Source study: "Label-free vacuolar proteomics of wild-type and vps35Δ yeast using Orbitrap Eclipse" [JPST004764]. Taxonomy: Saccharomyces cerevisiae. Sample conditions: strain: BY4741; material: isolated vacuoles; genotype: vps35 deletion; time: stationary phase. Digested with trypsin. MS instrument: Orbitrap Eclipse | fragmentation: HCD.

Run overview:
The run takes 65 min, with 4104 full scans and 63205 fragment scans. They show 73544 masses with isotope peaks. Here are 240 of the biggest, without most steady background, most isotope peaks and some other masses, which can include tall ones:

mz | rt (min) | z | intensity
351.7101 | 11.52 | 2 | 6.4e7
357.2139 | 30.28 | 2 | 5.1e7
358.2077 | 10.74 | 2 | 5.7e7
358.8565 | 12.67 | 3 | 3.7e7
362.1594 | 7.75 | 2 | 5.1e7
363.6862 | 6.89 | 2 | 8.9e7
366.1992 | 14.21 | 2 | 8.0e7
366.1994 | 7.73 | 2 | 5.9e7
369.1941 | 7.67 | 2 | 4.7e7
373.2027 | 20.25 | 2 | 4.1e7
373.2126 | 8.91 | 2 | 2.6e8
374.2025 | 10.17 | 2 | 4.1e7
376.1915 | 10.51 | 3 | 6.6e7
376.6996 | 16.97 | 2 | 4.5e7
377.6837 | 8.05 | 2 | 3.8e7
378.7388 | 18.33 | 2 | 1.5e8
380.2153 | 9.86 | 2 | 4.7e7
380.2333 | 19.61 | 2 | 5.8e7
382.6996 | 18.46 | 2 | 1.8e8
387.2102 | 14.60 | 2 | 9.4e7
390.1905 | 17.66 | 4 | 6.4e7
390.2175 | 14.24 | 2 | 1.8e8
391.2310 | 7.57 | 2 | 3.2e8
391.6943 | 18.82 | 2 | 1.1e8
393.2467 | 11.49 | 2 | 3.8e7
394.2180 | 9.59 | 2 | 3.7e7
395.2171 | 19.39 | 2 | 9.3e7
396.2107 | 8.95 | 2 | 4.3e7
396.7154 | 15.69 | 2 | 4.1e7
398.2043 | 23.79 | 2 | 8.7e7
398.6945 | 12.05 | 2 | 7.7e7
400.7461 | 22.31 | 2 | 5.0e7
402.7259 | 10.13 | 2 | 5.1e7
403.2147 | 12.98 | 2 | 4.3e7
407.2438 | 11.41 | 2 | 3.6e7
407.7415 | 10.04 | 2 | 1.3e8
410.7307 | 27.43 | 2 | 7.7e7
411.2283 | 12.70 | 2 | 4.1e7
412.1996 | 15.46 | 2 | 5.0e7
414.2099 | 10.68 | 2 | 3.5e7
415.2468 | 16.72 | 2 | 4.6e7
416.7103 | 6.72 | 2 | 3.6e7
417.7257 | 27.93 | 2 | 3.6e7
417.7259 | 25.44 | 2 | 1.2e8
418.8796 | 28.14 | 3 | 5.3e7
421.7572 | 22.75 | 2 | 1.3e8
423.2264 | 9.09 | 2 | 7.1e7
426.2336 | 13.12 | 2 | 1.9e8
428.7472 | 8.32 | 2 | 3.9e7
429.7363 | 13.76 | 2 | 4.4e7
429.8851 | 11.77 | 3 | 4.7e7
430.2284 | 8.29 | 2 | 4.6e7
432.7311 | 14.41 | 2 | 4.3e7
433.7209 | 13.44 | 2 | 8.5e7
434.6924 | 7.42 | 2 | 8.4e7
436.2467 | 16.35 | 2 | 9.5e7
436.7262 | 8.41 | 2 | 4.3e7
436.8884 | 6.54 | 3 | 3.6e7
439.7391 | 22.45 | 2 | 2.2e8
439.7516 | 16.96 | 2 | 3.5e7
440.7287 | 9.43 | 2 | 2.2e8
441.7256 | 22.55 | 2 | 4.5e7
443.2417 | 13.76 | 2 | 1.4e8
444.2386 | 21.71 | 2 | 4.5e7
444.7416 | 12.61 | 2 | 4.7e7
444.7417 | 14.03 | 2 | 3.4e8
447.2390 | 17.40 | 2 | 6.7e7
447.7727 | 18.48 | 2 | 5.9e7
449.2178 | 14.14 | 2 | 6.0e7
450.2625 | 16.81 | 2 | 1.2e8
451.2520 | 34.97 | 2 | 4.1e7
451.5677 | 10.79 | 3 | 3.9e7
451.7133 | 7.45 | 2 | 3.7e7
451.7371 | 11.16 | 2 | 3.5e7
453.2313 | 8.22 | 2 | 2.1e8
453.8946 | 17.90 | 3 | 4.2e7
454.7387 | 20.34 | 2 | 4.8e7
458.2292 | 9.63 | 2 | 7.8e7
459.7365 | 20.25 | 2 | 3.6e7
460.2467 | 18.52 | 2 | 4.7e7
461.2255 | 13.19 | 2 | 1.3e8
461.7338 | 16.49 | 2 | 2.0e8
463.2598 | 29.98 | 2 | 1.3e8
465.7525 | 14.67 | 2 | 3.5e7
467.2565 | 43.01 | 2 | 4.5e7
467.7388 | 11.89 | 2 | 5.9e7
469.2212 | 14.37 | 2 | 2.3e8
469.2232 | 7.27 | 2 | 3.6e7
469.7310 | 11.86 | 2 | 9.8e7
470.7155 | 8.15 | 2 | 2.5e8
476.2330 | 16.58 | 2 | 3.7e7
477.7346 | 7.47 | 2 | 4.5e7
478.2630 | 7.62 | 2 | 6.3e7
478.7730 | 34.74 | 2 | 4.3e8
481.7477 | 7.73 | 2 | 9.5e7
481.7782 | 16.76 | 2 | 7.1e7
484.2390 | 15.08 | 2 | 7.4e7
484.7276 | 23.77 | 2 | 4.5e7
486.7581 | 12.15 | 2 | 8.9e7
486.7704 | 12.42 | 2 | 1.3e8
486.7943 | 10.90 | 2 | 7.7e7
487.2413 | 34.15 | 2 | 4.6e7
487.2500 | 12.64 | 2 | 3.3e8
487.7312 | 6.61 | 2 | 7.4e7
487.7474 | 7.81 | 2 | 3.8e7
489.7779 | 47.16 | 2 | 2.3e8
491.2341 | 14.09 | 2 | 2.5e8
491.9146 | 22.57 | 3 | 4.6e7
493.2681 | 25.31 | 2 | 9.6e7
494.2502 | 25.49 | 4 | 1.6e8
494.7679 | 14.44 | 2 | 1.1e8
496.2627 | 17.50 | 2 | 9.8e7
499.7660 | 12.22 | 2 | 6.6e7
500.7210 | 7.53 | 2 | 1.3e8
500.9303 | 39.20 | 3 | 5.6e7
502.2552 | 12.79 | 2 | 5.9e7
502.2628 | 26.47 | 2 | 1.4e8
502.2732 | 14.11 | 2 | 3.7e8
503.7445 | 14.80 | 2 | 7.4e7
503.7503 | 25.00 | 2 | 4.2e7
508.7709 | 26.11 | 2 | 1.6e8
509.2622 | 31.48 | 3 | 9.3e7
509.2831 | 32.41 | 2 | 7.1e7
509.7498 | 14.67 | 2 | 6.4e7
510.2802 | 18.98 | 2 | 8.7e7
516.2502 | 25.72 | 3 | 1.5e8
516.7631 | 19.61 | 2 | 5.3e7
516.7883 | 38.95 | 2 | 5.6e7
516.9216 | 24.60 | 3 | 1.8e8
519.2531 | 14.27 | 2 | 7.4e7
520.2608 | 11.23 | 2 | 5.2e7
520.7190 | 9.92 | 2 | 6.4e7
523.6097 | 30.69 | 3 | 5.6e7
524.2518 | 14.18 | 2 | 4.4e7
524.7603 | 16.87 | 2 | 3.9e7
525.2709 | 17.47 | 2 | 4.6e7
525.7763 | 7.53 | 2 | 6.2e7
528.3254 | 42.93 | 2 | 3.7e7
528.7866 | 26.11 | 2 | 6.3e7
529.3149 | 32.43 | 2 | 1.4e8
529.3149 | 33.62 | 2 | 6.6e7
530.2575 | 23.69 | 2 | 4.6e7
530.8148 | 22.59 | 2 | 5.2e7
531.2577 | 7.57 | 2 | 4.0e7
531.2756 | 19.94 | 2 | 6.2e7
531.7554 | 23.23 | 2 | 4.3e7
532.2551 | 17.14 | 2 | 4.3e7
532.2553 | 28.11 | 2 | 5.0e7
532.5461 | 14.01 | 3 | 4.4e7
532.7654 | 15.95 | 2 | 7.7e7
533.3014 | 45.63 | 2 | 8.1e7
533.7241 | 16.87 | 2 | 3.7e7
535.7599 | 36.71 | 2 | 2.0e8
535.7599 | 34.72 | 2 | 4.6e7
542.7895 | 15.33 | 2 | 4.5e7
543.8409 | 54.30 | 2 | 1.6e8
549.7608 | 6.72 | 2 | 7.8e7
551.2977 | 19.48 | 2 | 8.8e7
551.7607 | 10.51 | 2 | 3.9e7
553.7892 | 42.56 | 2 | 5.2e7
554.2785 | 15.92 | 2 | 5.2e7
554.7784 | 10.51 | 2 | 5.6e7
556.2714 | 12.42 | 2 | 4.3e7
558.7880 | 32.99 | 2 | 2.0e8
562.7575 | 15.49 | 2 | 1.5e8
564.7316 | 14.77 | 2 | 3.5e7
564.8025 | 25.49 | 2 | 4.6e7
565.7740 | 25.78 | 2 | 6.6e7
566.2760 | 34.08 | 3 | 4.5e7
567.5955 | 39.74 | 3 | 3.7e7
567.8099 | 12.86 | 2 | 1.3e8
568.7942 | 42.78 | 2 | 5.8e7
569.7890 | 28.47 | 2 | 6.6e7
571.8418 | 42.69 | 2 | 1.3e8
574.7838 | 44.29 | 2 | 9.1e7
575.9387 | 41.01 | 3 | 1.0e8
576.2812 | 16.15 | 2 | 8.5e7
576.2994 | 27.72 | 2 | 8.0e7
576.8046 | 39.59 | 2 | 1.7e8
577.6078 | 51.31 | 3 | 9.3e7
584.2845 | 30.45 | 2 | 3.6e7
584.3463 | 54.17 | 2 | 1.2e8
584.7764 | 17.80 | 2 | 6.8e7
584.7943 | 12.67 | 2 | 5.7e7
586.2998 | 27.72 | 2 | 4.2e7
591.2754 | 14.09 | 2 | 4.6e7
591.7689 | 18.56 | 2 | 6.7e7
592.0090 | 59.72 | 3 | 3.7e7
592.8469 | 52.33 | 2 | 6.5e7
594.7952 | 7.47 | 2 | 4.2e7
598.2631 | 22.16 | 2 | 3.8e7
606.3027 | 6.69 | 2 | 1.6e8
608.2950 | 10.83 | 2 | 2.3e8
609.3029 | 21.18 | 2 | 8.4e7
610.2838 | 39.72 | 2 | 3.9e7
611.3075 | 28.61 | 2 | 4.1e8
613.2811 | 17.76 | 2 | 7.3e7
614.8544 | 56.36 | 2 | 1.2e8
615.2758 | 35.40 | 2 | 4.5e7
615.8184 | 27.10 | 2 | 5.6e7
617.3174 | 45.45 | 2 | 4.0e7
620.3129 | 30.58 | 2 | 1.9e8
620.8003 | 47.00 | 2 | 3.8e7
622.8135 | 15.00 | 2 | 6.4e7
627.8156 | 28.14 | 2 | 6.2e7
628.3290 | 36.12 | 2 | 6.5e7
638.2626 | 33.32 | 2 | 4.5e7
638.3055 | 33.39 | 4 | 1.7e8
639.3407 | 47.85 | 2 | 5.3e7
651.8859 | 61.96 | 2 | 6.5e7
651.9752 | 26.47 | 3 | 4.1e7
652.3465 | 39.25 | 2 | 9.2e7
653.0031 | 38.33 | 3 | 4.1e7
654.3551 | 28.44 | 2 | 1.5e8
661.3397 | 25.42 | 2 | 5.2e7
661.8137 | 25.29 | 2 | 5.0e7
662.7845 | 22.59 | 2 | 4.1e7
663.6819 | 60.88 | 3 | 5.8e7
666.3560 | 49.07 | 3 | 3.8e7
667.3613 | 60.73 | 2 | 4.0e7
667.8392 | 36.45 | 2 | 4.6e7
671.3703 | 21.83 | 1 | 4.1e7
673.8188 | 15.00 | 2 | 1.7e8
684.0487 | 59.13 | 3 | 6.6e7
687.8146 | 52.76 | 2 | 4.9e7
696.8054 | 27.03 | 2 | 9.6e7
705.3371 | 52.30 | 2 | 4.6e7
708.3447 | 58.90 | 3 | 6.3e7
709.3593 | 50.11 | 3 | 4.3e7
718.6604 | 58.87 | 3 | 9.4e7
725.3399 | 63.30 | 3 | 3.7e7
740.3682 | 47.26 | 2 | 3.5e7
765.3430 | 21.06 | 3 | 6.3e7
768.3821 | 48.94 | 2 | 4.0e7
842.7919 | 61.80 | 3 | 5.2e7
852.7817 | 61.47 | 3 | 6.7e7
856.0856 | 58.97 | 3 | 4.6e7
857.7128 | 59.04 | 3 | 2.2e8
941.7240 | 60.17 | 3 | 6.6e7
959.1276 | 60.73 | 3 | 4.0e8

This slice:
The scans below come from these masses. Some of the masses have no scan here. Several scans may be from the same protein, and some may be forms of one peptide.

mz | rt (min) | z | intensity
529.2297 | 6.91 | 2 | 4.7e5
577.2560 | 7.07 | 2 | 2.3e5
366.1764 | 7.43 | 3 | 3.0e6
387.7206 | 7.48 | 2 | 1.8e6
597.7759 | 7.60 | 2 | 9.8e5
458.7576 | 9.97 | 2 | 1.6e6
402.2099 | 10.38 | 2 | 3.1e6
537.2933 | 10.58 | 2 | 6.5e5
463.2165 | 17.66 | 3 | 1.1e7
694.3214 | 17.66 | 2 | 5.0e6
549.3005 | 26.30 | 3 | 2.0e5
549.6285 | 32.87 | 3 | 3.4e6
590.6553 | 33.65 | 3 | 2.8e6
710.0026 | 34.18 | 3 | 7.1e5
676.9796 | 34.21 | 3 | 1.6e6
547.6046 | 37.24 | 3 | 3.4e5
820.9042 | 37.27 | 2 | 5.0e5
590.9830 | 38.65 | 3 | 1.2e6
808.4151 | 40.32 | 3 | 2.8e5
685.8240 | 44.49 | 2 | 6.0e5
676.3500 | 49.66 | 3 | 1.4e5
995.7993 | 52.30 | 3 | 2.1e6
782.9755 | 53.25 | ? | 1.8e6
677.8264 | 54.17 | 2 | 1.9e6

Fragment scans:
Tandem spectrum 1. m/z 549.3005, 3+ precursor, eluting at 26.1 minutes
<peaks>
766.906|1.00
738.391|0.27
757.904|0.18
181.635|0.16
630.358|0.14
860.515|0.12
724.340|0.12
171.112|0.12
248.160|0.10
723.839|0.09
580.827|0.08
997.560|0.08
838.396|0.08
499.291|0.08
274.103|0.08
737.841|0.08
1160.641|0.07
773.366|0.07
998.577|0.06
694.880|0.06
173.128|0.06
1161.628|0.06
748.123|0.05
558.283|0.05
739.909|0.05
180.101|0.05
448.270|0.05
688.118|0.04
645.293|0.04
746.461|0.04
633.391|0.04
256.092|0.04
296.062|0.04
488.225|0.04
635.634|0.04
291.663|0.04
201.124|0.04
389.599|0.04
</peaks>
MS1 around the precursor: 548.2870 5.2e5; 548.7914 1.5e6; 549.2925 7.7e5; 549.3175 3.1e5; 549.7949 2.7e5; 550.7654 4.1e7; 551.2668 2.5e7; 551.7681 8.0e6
Matched peaks: 248.160: y2, 448.270: y4, 633.391: y5, 860.515: y7, 499.291: y8++, 1160.641: y9, 580.827: y9++, 630.358: y10++, 694.880: y11++, 738.391: y12++, 766.906: y13++, 171.112: b2, 757.904: y13-H2O++, 173.128: SL-CO internal, 201.124: SL internal, 256.092: GSE-H2O internal, 274.103: GSE internal
Possible sequences:
#1 IGSEVYHNLK(cam)SLTK | probable, 90%
Protein: Enolase 2 (ENO2, P00925) (or a close relative)

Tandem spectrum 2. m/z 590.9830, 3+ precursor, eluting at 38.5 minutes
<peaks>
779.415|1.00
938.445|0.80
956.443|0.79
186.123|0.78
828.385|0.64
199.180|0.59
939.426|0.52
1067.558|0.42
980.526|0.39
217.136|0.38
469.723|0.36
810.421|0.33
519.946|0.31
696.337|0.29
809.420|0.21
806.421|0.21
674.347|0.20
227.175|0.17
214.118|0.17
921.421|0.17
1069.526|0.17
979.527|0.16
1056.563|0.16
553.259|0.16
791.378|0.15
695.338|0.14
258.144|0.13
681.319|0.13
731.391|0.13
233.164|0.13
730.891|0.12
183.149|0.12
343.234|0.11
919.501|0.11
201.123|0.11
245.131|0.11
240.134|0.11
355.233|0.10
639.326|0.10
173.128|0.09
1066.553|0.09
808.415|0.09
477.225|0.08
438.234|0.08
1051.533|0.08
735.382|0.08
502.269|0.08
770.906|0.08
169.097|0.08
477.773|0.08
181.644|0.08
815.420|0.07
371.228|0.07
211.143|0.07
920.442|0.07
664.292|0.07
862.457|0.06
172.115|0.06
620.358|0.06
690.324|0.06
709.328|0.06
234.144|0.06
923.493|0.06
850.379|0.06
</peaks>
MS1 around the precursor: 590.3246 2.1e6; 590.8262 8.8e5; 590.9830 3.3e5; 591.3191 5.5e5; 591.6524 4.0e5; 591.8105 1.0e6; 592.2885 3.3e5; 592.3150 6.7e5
Matched peaks: 234.144: y2, 620.358: y5, 735.382: y6, 806.421: y7, 919.501: y8, 1056.563: y9, 674.347: y11++, 730.891: y12++, 779.415: y13++, 519.946: y13+++, 214.118: b2, 770.906: y13-NH3++, 186.123: a2, 639.326: PLYQH internal, 731.391: y12++ M+1
Possible sequences:
#1 NVPLYQHLADLSK(cm)SK | likely, 70%
#2 another sequence or form | unlikely, 30%
Protein: Enolase 2 (ENO2, P00925), if the peptide is right

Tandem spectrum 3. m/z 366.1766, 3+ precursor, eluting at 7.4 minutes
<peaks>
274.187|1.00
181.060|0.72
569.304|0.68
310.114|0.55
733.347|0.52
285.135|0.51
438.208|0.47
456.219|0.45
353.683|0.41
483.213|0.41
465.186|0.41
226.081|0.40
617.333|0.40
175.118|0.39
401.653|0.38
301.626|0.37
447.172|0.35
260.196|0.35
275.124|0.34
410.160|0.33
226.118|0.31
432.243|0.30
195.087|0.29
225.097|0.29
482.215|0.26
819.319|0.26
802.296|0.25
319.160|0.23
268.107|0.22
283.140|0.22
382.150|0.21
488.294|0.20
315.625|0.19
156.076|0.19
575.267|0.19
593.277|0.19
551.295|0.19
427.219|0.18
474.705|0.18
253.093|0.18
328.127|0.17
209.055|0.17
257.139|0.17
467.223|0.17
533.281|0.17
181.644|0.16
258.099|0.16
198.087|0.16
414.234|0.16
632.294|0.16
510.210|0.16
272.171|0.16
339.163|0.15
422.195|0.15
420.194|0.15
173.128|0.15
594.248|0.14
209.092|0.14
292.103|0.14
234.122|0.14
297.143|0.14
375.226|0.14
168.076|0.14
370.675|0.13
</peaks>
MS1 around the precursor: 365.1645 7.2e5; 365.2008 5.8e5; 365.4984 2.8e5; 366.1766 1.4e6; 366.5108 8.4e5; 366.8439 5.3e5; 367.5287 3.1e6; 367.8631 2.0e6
Matched peaks: 260.196: y2, 375.226: y3, 432.243: y4, 569.304: y5, 353.683: y6++, 427.219: y7++, 483.213: b8++, 414.234: y4-H2O, 551.295: y5-H2O, 226.081: b2-H2O, 510.210: b4-H2O, 819.319: b7-H2O, 410.160: b7-H2O++, 474.705: b8-NH3++, 310.114: HGD internal, 422.195: FHH internal, 438.208: HGDK internal, 447.172: HHGD internal
Possible sequences:
#1 ENFHHGDKL | confident, 99%
Protein: Enolase 2 (ENO2, P00925) (or a close relative)

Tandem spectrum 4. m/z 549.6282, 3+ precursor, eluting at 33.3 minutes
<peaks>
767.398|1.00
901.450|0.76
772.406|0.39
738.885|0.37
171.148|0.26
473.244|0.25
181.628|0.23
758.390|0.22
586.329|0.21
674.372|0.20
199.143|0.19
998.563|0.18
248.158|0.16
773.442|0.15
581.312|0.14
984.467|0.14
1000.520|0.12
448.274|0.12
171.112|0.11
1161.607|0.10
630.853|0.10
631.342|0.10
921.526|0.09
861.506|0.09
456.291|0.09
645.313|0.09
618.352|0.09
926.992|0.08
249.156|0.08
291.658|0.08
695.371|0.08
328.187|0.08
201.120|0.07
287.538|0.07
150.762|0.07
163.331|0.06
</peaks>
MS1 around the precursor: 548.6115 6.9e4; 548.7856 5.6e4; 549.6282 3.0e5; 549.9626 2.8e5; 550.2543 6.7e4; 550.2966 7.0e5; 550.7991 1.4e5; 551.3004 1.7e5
Against scan 1, the neutral mass is about 0.98 Da heavier. Shared peaks include scan 1's b2, y2 and y4. Moved by the same mass, divided by the ion's charge: scan 1's y7 to 861.506, y9 to 1161.607, y9++ to 581.312, y10++ to 630.853, y11++ to 695.371.
Matched peaks: 248.158: y2, 448.274: y4, 861.506: y7, 998.563: y8, 1161.607: y9, 581.312: y9++, 630.853: y10++, 695.371: y11++, 738.885: y12++, 767.398: y13++, 171.112: b2, 758.390: y13-H2O++
Possible sequences:
#1 IGSEVYHNLK(cm)SLTK | likely, 70%
#2 another sequence or form | unlikely, 30%
Protein: Enolase 2 (ENO2, P00925) (or a close relative), if the peptide is right

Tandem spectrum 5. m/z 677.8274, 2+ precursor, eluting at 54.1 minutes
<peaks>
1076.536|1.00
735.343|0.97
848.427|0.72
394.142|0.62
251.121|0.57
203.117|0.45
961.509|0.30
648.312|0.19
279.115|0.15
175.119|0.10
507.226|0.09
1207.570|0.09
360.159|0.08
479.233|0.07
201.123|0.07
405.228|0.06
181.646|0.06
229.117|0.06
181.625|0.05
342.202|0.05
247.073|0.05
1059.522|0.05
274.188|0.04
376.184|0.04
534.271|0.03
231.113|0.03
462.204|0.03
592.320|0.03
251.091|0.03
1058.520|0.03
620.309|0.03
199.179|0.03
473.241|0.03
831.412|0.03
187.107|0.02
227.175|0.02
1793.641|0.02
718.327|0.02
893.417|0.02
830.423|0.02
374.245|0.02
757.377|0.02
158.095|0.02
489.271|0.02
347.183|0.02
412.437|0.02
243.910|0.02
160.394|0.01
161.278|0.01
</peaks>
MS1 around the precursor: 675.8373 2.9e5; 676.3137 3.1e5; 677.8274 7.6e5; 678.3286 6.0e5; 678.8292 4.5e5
Matched peaks: 175.119: y1, 274.188: y2, 405.228: y3, 534.271: y4, 648.312: y5, 735.343: y6, 848.427: y7, 961.509: y8, 1076.536: y9, 1207.570: y10, 279.115: b2, 394.142: b3, 507.226: b4, 620.309: b5, 830.423: y7-H2O, 1058.520: y9-H2O, 251.121: a2, 479.233: a4, 199.179: LL-CO internal, 201.123: LS internal, 227.175: LL internal, 229.117: DL internal, 247.073: MD internal, 342.202: DLL internal, 360.159: MDL internal, 473.241: MDLL internal
Possible sequences:
#1 FMDLLSNEMVR | confident, 99%
Protein: FACT complex subunit SPT16 (SPT16, P32558)

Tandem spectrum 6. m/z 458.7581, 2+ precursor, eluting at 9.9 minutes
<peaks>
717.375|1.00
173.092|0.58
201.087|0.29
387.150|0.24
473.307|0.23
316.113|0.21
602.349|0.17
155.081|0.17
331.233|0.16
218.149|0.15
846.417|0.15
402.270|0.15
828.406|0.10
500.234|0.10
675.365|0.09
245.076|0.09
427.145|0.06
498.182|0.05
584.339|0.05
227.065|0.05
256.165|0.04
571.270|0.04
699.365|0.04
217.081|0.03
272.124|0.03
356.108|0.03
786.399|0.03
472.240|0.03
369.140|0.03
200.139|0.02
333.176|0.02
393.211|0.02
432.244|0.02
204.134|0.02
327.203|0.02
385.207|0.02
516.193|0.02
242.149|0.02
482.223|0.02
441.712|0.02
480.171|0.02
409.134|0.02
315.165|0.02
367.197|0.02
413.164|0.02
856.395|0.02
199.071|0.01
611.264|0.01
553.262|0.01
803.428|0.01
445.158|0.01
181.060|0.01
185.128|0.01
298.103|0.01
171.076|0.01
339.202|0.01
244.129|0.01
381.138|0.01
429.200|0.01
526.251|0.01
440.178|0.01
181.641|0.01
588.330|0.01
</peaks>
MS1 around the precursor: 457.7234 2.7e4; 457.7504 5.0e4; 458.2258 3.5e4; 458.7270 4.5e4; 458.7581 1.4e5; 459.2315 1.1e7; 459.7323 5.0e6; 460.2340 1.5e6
Matched peaks: 204.134: y2, 333.176: y3, 432.244: y4, 588.330: y6, 675.365: y7, 803.428: y8, 242.149: b2, 584.339: b6, 315.165: y3-H2O, 786.399: y8-NH3, 393.211: y8-H2O++
Possible sequences:
#1 IQSGVVEGK | probable, 90%
Protein: Delta-1-pyrroline-5-carboxylate dehydrogenase, mitochondrial (PUT2, P07275)
Probably mixed in: AEDEAALAK/2 at m/z 459.23, with 201.087: b2, 218.149: y2, 316.113: b3, 331.233: y3, 402.270: y4, 445.158: b4, 473.307: y5, 516.193: b5, 602.349: y6, 717.375: y7, 846.417: y8

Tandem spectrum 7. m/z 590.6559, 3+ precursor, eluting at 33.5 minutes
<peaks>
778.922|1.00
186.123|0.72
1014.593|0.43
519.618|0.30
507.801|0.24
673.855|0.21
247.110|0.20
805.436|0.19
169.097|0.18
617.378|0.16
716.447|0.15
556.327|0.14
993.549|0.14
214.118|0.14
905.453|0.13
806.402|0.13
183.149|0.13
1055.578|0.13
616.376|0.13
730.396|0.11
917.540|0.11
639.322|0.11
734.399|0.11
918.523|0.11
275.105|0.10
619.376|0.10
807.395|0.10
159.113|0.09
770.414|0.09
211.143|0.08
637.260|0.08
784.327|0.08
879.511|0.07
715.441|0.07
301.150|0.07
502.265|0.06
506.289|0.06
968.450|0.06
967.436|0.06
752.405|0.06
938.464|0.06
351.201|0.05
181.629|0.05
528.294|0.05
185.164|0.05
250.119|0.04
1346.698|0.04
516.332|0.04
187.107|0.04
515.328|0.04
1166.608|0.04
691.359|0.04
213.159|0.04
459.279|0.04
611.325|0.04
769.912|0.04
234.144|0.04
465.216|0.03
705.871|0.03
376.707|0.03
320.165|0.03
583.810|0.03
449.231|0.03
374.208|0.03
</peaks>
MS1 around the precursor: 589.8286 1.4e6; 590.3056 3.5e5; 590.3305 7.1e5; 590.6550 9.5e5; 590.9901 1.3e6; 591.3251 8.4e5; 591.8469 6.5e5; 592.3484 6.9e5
Matched peaks: 506.289: y4, 619.376: y5, 734.399: y6, 805.436: y7, 918.523: y8, 1055.578: y9, 528.294: y9++, 1346.698: y11, 673.855: y11++, 730.396: y12++, 778.922: y13++, 519.618: y13+++, 214.118: b2, 187.107: y1-NH3, 1166.608: y10-NH3, 583.810: y10-NH3++, 769.912: y13-H2O++, 770.414: y13-NH3++, 186.123: a2, 183.149: PL-CO internal, 211.143: PL internal, 374.208: PLY internal, 502.265: PLYQ internal, 639.322: PLYQH internal, 752.405: PLYQHL internal
Possible sequences:
#1 NVPLYQHLADLSKSK(cam) | possible, 40%
#2 NVPLYQHLADLSK(cam)SK | unlikely, 30%
#3 another sequence or form | unlikely, 30%
The fragments leave the site open.
Protein: Enolase 2 (ENO2, P00925), if the peptide is right

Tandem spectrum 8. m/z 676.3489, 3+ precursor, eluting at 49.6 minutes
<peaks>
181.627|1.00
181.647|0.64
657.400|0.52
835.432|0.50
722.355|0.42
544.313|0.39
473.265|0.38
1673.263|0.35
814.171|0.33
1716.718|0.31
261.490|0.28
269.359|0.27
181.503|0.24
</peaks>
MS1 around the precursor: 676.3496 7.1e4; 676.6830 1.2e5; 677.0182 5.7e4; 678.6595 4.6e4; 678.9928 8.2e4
Matched peaks: 473.265: y5, 544.313: y6, 657.400: y7, 722.355: b9, 835.432: b10
Possible sequences:
#1 GSHAGGALALQEFMIAPTGAK | probable, 90%
Protein: Enolase 2 (ENO2, P00925) (or a close relative)

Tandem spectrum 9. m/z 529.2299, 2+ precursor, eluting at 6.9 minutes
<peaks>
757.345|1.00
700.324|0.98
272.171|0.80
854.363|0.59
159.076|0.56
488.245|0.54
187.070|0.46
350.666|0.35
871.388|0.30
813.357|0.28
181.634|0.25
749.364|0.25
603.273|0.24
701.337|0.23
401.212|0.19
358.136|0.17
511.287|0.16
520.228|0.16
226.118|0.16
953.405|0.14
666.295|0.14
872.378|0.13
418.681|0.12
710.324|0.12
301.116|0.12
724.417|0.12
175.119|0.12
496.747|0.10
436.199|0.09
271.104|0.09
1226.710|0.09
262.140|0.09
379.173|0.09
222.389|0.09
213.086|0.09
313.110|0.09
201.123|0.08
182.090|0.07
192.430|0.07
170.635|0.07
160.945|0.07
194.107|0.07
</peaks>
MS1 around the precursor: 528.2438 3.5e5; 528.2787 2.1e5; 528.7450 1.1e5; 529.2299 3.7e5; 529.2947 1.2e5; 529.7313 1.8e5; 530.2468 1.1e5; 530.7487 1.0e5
Matched peaks: 175.119: y1, 272.171: y2, 401.212: y3, 488.245: y4, 603.273: y5, 700.324: y6, 350.666: y6++, 757.345: y7, 379.173: y7++, 871.388: y8, 436.199: y8++, 187.070: b2, 301.116: b3, 358.136: b4, 854.363: y8-NH3, 159.076: a2, 520.228: p-H2O++, 213.086: PD internal
Possible sequences:
#1 DANGPDSEPR | confident, 99%
Protein: FACT complex subunit SPT16 (SPT16, P32558)

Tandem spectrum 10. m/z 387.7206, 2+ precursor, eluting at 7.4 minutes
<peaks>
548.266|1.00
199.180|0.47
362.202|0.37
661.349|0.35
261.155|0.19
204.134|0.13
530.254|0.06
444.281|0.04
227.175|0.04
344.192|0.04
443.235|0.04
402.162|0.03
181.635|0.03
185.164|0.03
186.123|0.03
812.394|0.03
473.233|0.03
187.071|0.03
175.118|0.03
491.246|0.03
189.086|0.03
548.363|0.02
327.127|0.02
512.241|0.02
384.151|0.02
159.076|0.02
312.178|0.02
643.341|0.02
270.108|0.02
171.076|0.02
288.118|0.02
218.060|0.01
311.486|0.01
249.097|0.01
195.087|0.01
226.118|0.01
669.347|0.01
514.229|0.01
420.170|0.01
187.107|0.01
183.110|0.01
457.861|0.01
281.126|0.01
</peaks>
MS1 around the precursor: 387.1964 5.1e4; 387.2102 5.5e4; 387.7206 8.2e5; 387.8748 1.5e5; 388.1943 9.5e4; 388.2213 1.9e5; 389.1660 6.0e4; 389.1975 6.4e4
Matched peaks: 204.134: y2, 261.155: y3, 362.202: y4, 491.246: y5, 548.266: y6, 661.349: y7, 227.175: b2, 186.123: y2-H2O, 187.107: y2-NH3, 344.192: y4-H2O, 473.233: y5-H2O, 530.254: y6-H2O, 643.341: y7-H2O, 199.180: a2, 159.076: TG internal, 187.071: GE internal, 270.108: GET-H2O internal, 288.118: GET internal
Possible sequences:
#1 IIGETGGK | confident, 99%
Protein: Delta-1-pyrroline-5-carboxylate dehydrogenase, mitochondrial (PUT2, P07275)

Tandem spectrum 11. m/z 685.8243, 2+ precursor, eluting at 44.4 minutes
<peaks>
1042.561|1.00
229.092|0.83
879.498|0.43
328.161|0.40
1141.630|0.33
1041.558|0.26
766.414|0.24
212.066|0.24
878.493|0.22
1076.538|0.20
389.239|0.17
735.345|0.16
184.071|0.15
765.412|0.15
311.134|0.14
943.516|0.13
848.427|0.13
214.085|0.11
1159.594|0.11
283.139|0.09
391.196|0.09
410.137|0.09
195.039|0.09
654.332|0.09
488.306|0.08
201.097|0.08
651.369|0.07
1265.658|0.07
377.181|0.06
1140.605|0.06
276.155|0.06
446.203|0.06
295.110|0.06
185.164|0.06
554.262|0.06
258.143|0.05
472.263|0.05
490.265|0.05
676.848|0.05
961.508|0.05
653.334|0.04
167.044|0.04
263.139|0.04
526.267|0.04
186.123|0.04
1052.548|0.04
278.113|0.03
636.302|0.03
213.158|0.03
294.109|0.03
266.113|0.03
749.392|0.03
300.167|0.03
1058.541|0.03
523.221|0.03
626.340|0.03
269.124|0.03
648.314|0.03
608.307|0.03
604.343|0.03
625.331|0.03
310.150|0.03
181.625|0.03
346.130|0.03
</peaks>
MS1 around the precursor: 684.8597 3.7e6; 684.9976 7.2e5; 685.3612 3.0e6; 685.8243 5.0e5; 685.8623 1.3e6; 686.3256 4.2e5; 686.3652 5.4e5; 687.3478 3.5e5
Against scan 5, the neutral mass is about 15.99 Da heavier. Recurring here: that scan's y5, y6, y7, y8 and y9. Shifted by that mass: that scan's b2 to 295.110, b3 to 410.137, b4 to 523.221, b5 to 636.302.
Matched peaks: 648.314: y5, 735.345: y6, 848.427: y7, 961.508: y8, 1076.538: y9, 295.110: b2, 410.137: b3, 523.221: b4, 636.302: b5, 608.307: a5
Possible sequences:
#1 FM(ox)DLLSNEMVR | probable, 90%
Protein: FACT complex subunit SPT16 (SPT16, P32558)

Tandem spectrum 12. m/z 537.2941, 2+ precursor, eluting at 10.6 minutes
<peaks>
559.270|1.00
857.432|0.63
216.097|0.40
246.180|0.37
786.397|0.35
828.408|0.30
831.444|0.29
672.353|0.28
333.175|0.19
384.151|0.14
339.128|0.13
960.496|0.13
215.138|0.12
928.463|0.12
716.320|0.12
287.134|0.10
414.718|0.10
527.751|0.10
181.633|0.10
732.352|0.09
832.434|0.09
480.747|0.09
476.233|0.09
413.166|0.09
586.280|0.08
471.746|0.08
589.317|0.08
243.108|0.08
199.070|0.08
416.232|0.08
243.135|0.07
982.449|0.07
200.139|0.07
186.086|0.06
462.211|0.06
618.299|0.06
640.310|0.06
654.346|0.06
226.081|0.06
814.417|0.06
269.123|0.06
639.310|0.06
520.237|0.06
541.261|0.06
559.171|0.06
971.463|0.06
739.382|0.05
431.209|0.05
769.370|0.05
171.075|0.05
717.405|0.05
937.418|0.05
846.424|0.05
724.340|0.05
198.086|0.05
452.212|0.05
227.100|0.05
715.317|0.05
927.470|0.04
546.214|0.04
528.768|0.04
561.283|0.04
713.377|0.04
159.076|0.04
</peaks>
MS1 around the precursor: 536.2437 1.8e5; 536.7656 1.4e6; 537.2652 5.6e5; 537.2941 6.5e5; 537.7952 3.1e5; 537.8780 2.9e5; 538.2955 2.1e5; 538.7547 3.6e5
Matched peaks: 246.180: y2, 476.233: y4, 589.317: y5, 717.405: y6, 831.444: y7, 416.232: y7++, 960.496: y8, 480.747: y8++, 243.135: b2, 713.377: b6, 828.408: b7, 927.470: b8, 814.417: y7-NH3, 471.746: y8-H2O++, 215.138: a2
Possible sequences:
#1 IENKIDDVK | confident, 99%
Protein: FACT complex subunit SPT16 (SPT16, P32558)
Probably mixed in: TNANLPEGEK/2 at m/z 536.77, with 216.097: b2, 287.134: b3, 333.175: y3, 559.270: y5, 672.353: y6, 786.397: y7, 857.432: y8

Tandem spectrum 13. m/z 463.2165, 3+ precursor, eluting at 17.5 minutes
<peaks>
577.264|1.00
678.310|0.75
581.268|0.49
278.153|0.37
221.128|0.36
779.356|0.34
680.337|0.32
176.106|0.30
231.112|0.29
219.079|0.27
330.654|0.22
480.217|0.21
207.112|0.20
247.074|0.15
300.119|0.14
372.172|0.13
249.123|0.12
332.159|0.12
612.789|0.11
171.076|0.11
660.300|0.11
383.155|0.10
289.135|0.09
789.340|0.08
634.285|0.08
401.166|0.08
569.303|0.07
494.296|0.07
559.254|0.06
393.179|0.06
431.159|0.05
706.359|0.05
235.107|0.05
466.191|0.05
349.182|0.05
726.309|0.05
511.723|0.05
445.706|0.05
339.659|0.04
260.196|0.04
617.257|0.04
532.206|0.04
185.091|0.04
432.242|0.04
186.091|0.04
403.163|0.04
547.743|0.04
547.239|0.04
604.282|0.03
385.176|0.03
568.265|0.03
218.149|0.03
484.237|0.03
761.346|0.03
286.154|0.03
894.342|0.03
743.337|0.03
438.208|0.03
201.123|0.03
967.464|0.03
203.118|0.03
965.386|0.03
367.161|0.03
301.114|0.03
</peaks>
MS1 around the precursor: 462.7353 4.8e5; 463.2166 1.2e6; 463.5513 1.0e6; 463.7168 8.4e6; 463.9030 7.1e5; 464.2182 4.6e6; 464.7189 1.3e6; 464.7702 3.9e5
Compared with scan 3, the neutral mass is about 291.12 Da heavier. Recurring here: that scan's y2, y4 and y5.
Matched peaks: 260.196: y2, 432.242: y4, 569.303: y5, 706.359: y6, 967.464: y8, 484.237: y8++, 577.264: y10++, 612.789: y11++, 235.107: b2, 568.265: y10-H2O++, 604.282: y11-NH3++, 403.163: b4-H2O, 401.166: b7-H2O++, 207.112: a2, 301.114: GEN internal, 438.208: HGDK internal
Possible sequences:
#1 YAGENFHHGDKL | confident, 99%
Protein: Enolase 2 (ENO2, P00925)

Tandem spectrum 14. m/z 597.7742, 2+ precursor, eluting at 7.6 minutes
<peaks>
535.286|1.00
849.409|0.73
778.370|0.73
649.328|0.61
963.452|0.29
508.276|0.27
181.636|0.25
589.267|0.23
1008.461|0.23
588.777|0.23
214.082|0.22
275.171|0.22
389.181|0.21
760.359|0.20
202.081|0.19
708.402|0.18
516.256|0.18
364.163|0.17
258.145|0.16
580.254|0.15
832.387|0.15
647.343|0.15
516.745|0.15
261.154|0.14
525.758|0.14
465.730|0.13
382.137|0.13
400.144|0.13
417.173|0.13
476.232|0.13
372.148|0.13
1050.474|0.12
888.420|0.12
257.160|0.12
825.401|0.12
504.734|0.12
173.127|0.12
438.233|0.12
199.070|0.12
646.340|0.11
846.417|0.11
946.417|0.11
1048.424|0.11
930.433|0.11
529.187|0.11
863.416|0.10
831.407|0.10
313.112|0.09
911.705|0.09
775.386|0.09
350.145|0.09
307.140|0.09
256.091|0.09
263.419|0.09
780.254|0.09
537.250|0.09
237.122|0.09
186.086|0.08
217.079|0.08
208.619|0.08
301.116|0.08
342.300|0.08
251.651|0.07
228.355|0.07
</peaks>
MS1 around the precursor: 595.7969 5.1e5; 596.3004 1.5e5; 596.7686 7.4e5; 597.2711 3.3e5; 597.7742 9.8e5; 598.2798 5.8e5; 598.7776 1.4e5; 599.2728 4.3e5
Matched peaks: 275.171: y2, 438.233: y3, 535.286: y4, 649.328: y5, 778.370: y6, 849.409: y7, 963.452: y8, 1050.474: y9, 417.173: b5, 1048.424: b10, 257.160: y2-H2O, 258.145: y2-NH3, 760.359: y6-H2O, 832.387: y7-NH3, 946.417: y8-NH3, 516.745: y9-H2O++, 214.082: b3-H2O, 400.144: b5-NH3, 529.187: b6-NH3, 186.086: NA internal, 202.081: SN internal, 389.181: PYQ internal
Possible sequences:
#1 GSSNAENPYQK | confident, 99%
Protein: FACT complex subunit SPT16 (SPT16, P32558)

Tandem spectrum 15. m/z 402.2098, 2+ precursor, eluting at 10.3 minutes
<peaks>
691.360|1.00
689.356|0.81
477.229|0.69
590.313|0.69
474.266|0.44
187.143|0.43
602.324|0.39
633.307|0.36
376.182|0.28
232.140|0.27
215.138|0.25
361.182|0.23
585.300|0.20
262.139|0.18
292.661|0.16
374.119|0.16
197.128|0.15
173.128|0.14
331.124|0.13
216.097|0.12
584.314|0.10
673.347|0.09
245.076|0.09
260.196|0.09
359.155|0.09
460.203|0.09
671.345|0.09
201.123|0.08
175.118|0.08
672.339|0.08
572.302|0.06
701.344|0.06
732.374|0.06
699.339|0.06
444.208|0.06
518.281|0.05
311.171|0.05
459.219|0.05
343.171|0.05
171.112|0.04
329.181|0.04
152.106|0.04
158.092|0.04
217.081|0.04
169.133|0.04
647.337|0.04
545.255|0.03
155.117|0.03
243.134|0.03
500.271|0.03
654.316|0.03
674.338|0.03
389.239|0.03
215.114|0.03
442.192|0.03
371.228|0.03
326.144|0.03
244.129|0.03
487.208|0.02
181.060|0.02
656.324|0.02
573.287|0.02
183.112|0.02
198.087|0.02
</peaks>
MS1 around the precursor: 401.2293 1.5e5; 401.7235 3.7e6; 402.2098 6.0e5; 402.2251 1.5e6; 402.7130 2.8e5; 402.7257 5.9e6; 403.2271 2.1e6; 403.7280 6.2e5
Matched peaks: 260.196: y2, 389.239: y3, 518.281: y4, 633.307: y5, 732.374: y6, 171.112: b2, 371.228: y3-H2O, 500.271: y4-H2O
Possible sequences:
#1 AVDEELK | probable, 90%
Protein: FACT complex subunit SPT16 (SPT16, P32558)
Probably mixed in: LSQLEGR/2 at m/z 401.72, with 175.118: y1, 201.123: b2, 232.140: y2, 329.181: b3, 361.182: y3, 474.266: y4, 602.324: y5, 689.356: y6

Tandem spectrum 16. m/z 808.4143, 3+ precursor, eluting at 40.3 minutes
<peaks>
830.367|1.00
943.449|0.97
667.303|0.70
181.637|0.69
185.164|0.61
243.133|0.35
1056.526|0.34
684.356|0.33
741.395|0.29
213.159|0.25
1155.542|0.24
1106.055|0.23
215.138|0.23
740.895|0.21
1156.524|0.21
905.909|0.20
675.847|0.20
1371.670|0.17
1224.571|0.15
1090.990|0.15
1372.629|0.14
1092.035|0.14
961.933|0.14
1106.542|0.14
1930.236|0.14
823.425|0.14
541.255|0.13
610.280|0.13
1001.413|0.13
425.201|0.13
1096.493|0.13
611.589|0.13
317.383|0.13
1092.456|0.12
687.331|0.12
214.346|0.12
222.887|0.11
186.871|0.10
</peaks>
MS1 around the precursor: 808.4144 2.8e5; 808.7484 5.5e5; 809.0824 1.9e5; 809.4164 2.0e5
Matched peaks: 425.201: y3, 610.280: y5, 667.303: y6, 830.367: y7, 943.449: y8, 1056.526: y9, 1106.055: y19++, 213.159: b2, 684.356: b12++, 740.895: b13++, 675.847: b12-NH3++, 185.164: a2, 215.138: IE-CO internal, 243.133: IE internal, 741.395: b13++ M+1
Possible sequences:
#1 VIEDAKKDPELEILYGGQYDK | probable, 90%
Protein: Delta-1-pyrroline-5-carboxylate dehydrogenase, mitochondrial (PUT2, P07275)

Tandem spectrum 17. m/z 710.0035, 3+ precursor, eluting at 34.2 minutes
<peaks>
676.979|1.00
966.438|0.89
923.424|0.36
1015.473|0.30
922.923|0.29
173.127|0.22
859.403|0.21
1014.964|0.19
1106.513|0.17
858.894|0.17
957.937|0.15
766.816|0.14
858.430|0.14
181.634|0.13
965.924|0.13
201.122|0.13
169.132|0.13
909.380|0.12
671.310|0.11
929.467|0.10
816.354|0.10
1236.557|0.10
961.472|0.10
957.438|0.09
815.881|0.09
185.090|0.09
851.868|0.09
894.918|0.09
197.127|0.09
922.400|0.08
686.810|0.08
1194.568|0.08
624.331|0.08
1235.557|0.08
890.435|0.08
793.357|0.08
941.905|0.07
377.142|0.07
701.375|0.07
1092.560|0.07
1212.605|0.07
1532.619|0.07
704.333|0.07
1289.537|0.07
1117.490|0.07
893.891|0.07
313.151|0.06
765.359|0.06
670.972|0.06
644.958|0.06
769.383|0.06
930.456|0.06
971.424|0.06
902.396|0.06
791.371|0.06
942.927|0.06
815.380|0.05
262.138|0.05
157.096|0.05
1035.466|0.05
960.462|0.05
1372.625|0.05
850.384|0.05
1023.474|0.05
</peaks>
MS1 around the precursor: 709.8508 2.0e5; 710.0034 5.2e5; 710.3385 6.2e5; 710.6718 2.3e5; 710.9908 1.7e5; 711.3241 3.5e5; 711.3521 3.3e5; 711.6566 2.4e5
Matched peaks: 262.138: y2, 793.357: y6, 922.400: y7, 1035.466: y8, 1106.513: y9, 1235.557: y10, 1372.625: y11, 686.810: y11++, 815.380: y14++, 858.894: y15++, 922.923: y17++, 966.438: y18++, 1014.964: y19++, 676.979: y19+++, 197.127: b2, 850.384: y15-NH3++, 957.438: y18-H2O++, 957.937: y18-NH3++, 169.132: a2, 704.333: p-NH3+++, 313.151: PSGA internal, 815.881: y14++ M+1, 859.403: y15++ M+1, 923.424: y17++ M+1, 1015.473: y19++ M+1, 1236.557: y10 M+1
Possible sequences:
#1 VPSGASTGVHEALEMRDEDK | confident, 99%
Protein: Enolase 2 (ENO2, P00925)

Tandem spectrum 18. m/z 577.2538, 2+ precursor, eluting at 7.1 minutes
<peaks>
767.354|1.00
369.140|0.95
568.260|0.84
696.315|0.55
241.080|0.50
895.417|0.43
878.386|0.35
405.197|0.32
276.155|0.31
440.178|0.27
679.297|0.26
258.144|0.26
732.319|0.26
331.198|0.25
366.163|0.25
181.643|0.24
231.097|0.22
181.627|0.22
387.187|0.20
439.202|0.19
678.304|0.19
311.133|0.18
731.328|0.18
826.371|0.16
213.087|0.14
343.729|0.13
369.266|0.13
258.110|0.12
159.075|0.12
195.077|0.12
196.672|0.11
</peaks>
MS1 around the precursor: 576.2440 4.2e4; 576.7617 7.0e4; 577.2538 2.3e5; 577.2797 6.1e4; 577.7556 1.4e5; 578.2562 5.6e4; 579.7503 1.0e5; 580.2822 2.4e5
Matched peaks: 276.155: y2, 405.197: y3, 568.260: y4, 696.315: y5, 767.354: y6, 895.417: y7, 258.144: y2-H2O, 387.187: y3-H2O, 678.304: y5-H2O, 679.297: y5-NH3, 878.386: y7-NH3, 439.202: y7-H2O++, 241.080: b2-H2O, 369.140: b3-H2O, 440.178: b4-H2O, 231.097: a2, 258.110: EQ internal
Possible sequences:
#1 EEQAQYEEK | confident, 99%
Protein: ATP synthase subunit e, mitochondrial (TIM11, P81449)

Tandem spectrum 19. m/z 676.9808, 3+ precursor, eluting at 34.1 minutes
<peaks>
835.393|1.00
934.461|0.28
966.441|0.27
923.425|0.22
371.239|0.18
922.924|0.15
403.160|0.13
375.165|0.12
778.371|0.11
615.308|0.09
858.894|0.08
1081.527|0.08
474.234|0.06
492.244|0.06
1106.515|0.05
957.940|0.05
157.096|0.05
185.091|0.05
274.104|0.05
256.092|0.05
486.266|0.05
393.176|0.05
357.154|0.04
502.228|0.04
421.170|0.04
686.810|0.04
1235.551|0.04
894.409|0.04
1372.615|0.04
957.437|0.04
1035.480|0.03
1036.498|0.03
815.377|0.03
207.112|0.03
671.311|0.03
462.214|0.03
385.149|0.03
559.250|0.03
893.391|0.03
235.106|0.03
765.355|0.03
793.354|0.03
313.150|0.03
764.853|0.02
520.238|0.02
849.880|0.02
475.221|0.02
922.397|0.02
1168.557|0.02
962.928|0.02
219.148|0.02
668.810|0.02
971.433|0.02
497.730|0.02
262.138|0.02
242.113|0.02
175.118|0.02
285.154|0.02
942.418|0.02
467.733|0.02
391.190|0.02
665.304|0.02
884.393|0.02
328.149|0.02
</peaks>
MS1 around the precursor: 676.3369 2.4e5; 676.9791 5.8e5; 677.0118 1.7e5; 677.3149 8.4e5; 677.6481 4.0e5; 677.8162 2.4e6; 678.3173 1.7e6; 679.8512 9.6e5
Against scan 17, this peptide measures about 99.07 Da lighter. The two peak together, so the shorter may have broken off the longer in the ion source. Shared peaks include scan 17's y9, y10, y11, y11++, y14++, y15++, y17++ and y18++.
Matched peaks: 262.138: y2, 793.354: y6, 922.397: y7, 1035.480: y8, 1106.515: y9, 1235.551: y10, 1372.615: y11, 686.810: y11++, 764.853: y13++, 815.377: y14++, 858.894: y15++, 894.409: y16++, 922.924: y17++, 966.441: y18++, 185.091: b2, 242.113: b3, 313.150: b4, 923.425: b10, 462.214: b10++, 497.730: b11++, 884.393: b17++, 849.880: y15-H2O++, 957.437: y18-H2O++, 957.940: y18-NH3++, 157.096: a2, 285.154: a4, 671.311: p-NH3+++, 765.355: y13++ M+1
Possible sequences:
#1 PSGASTGVHEALEMRDEDK | confident, 99%
Protein: Enolase 2 (ENO2, P00925)

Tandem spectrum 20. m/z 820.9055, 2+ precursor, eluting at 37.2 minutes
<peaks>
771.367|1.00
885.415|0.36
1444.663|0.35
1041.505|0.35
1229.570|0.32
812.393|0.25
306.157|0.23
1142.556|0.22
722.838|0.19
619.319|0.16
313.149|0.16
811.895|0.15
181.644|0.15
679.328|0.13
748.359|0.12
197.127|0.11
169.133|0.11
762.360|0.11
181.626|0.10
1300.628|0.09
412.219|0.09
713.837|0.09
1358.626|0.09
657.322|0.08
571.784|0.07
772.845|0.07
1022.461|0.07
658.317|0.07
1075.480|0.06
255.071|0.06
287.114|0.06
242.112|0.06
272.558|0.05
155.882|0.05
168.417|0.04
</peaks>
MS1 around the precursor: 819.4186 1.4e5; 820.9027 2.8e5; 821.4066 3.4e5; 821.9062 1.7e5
Compared with scan 17, the neutral mass is about 487.19 Da lighter. Shared peaks include scan 17's b2. Shifted by that mass, divided by the ion's charge: that scan's y6 to 306.157 (y2 here), y9 to 619.319 (y5 here), y10 to 748.359 (y6 here), y11 to 885.415 (y7 here), y14++ to 571.784 (y10++ here).
Matched peaks: 306.157: y2, 619.319: y5, 748.359: y6, 885.415: y7, 1041.505: y9, 1142.556: y10, 571.784: y10++, 1229.570: y11, 1300.628: y12, 679.328: y13++, 1444.663: y14, 722.838: y14++, 771.367: y15++, 197.127: b2, 412.219: b5, 657.322: b8, 713.837: y14-H2O++, 762.360: y15-H2O++, 169.133: a2, 811.895: p-H2O++, 812.393: p-NH3++, 242.112: PSG internal, 313.149: PSGA internal
Possible sequences:
#1 VPSGASTGVHEALEMR | confident, 99%
Protein: Enolase 2 (ENO2, P00925) (or a close relative)

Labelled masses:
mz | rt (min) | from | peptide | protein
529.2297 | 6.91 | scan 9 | DANGPDSEPR | SPT16
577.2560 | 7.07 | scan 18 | EEQAQYEEK | TIM11
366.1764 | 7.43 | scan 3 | ENFHHGDKL | ENO2 (or a close relative)
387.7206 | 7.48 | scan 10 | IIGETGGK | PUT2
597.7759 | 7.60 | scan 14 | GSSNAENPYQK | SPT16
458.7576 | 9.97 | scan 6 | IQSGVVEGK | PUT2
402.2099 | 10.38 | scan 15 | AVDEELK | SPT16
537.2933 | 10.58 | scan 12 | IENKIDDVK | SPT16
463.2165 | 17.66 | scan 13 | YAGENFHHGDKL | ENO2
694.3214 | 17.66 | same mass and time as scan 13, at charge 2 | YAGENFHHGDKL | ENO2
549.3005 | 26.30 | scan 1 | IGSEVYHNLK(cam)SLTK | ENO2 (or a close relative)
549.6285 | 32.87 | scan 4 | IGSEVYHNLK(cm)SLTK (uncertain) | ENO2 (or a close relative), if the peptide is right
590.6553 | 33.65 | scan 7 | NVPLYQHLADLSKSK(cam) (only a guess) | ENO2, if the peptide is right
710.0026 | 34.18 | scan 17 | VPSGASTGVHEALEMRDEDK | ENO2
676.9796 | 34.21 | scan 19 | PSGASTGVHEALEMRDEDK | ENO2
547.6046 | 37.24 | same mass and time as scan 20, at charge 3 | VPSGASTGVHEALEMR | ENO2 (or a close relative)
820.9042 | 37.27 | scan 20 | VPSGASTGVHEALEMR | ENO2 (or a close relative)
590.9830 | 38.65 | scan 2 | NVPLYQHLADLSK(cm)SK (uncertain) | ENO2, if the peptide is right
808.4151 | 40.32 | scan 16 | VIEDAKKDPELEILYGGQYDK | PUT2
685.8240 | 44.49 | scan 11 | FM(ox)DLLSNEMVR | SPT16
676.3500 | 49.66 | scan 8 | GSHAGGALALQEFMIAPTGAK | ENO2 (or a close relative)
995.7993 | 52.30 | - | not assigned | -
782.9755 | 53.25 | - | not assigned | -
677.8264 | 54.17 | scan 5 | FMDLLSNEMVR | SPT16

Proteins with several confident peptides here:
- Scans 1, 3, 8, 13, 17, 19 and 20: 7 peptides of Enolase 2 (ENO2, P00925). These scans cover residues 35-54, 158-178, 186-199 and 426-437 of its 437 residues. 4 of the peptides could also come from a close relative. Scans 2, 4 and 7 may belong here too.
- Scans 5, 9, 11, 12, 14 and 15: 5 peptides of FACT complex subunit SPT16 (SPT16, P32558). These scans cover residues 37-47, 194-211, 221-229 and 520-529 of its 1035 residues.
- Scans 6, 10 and 16: 3 peptides of Delta-1-pyrroline-5-carboxylate dehydrogenase, mitochondrial (PUT2, P07275). These scans cover residues 299-307, 314-321 and 414-434 of its 575 residues.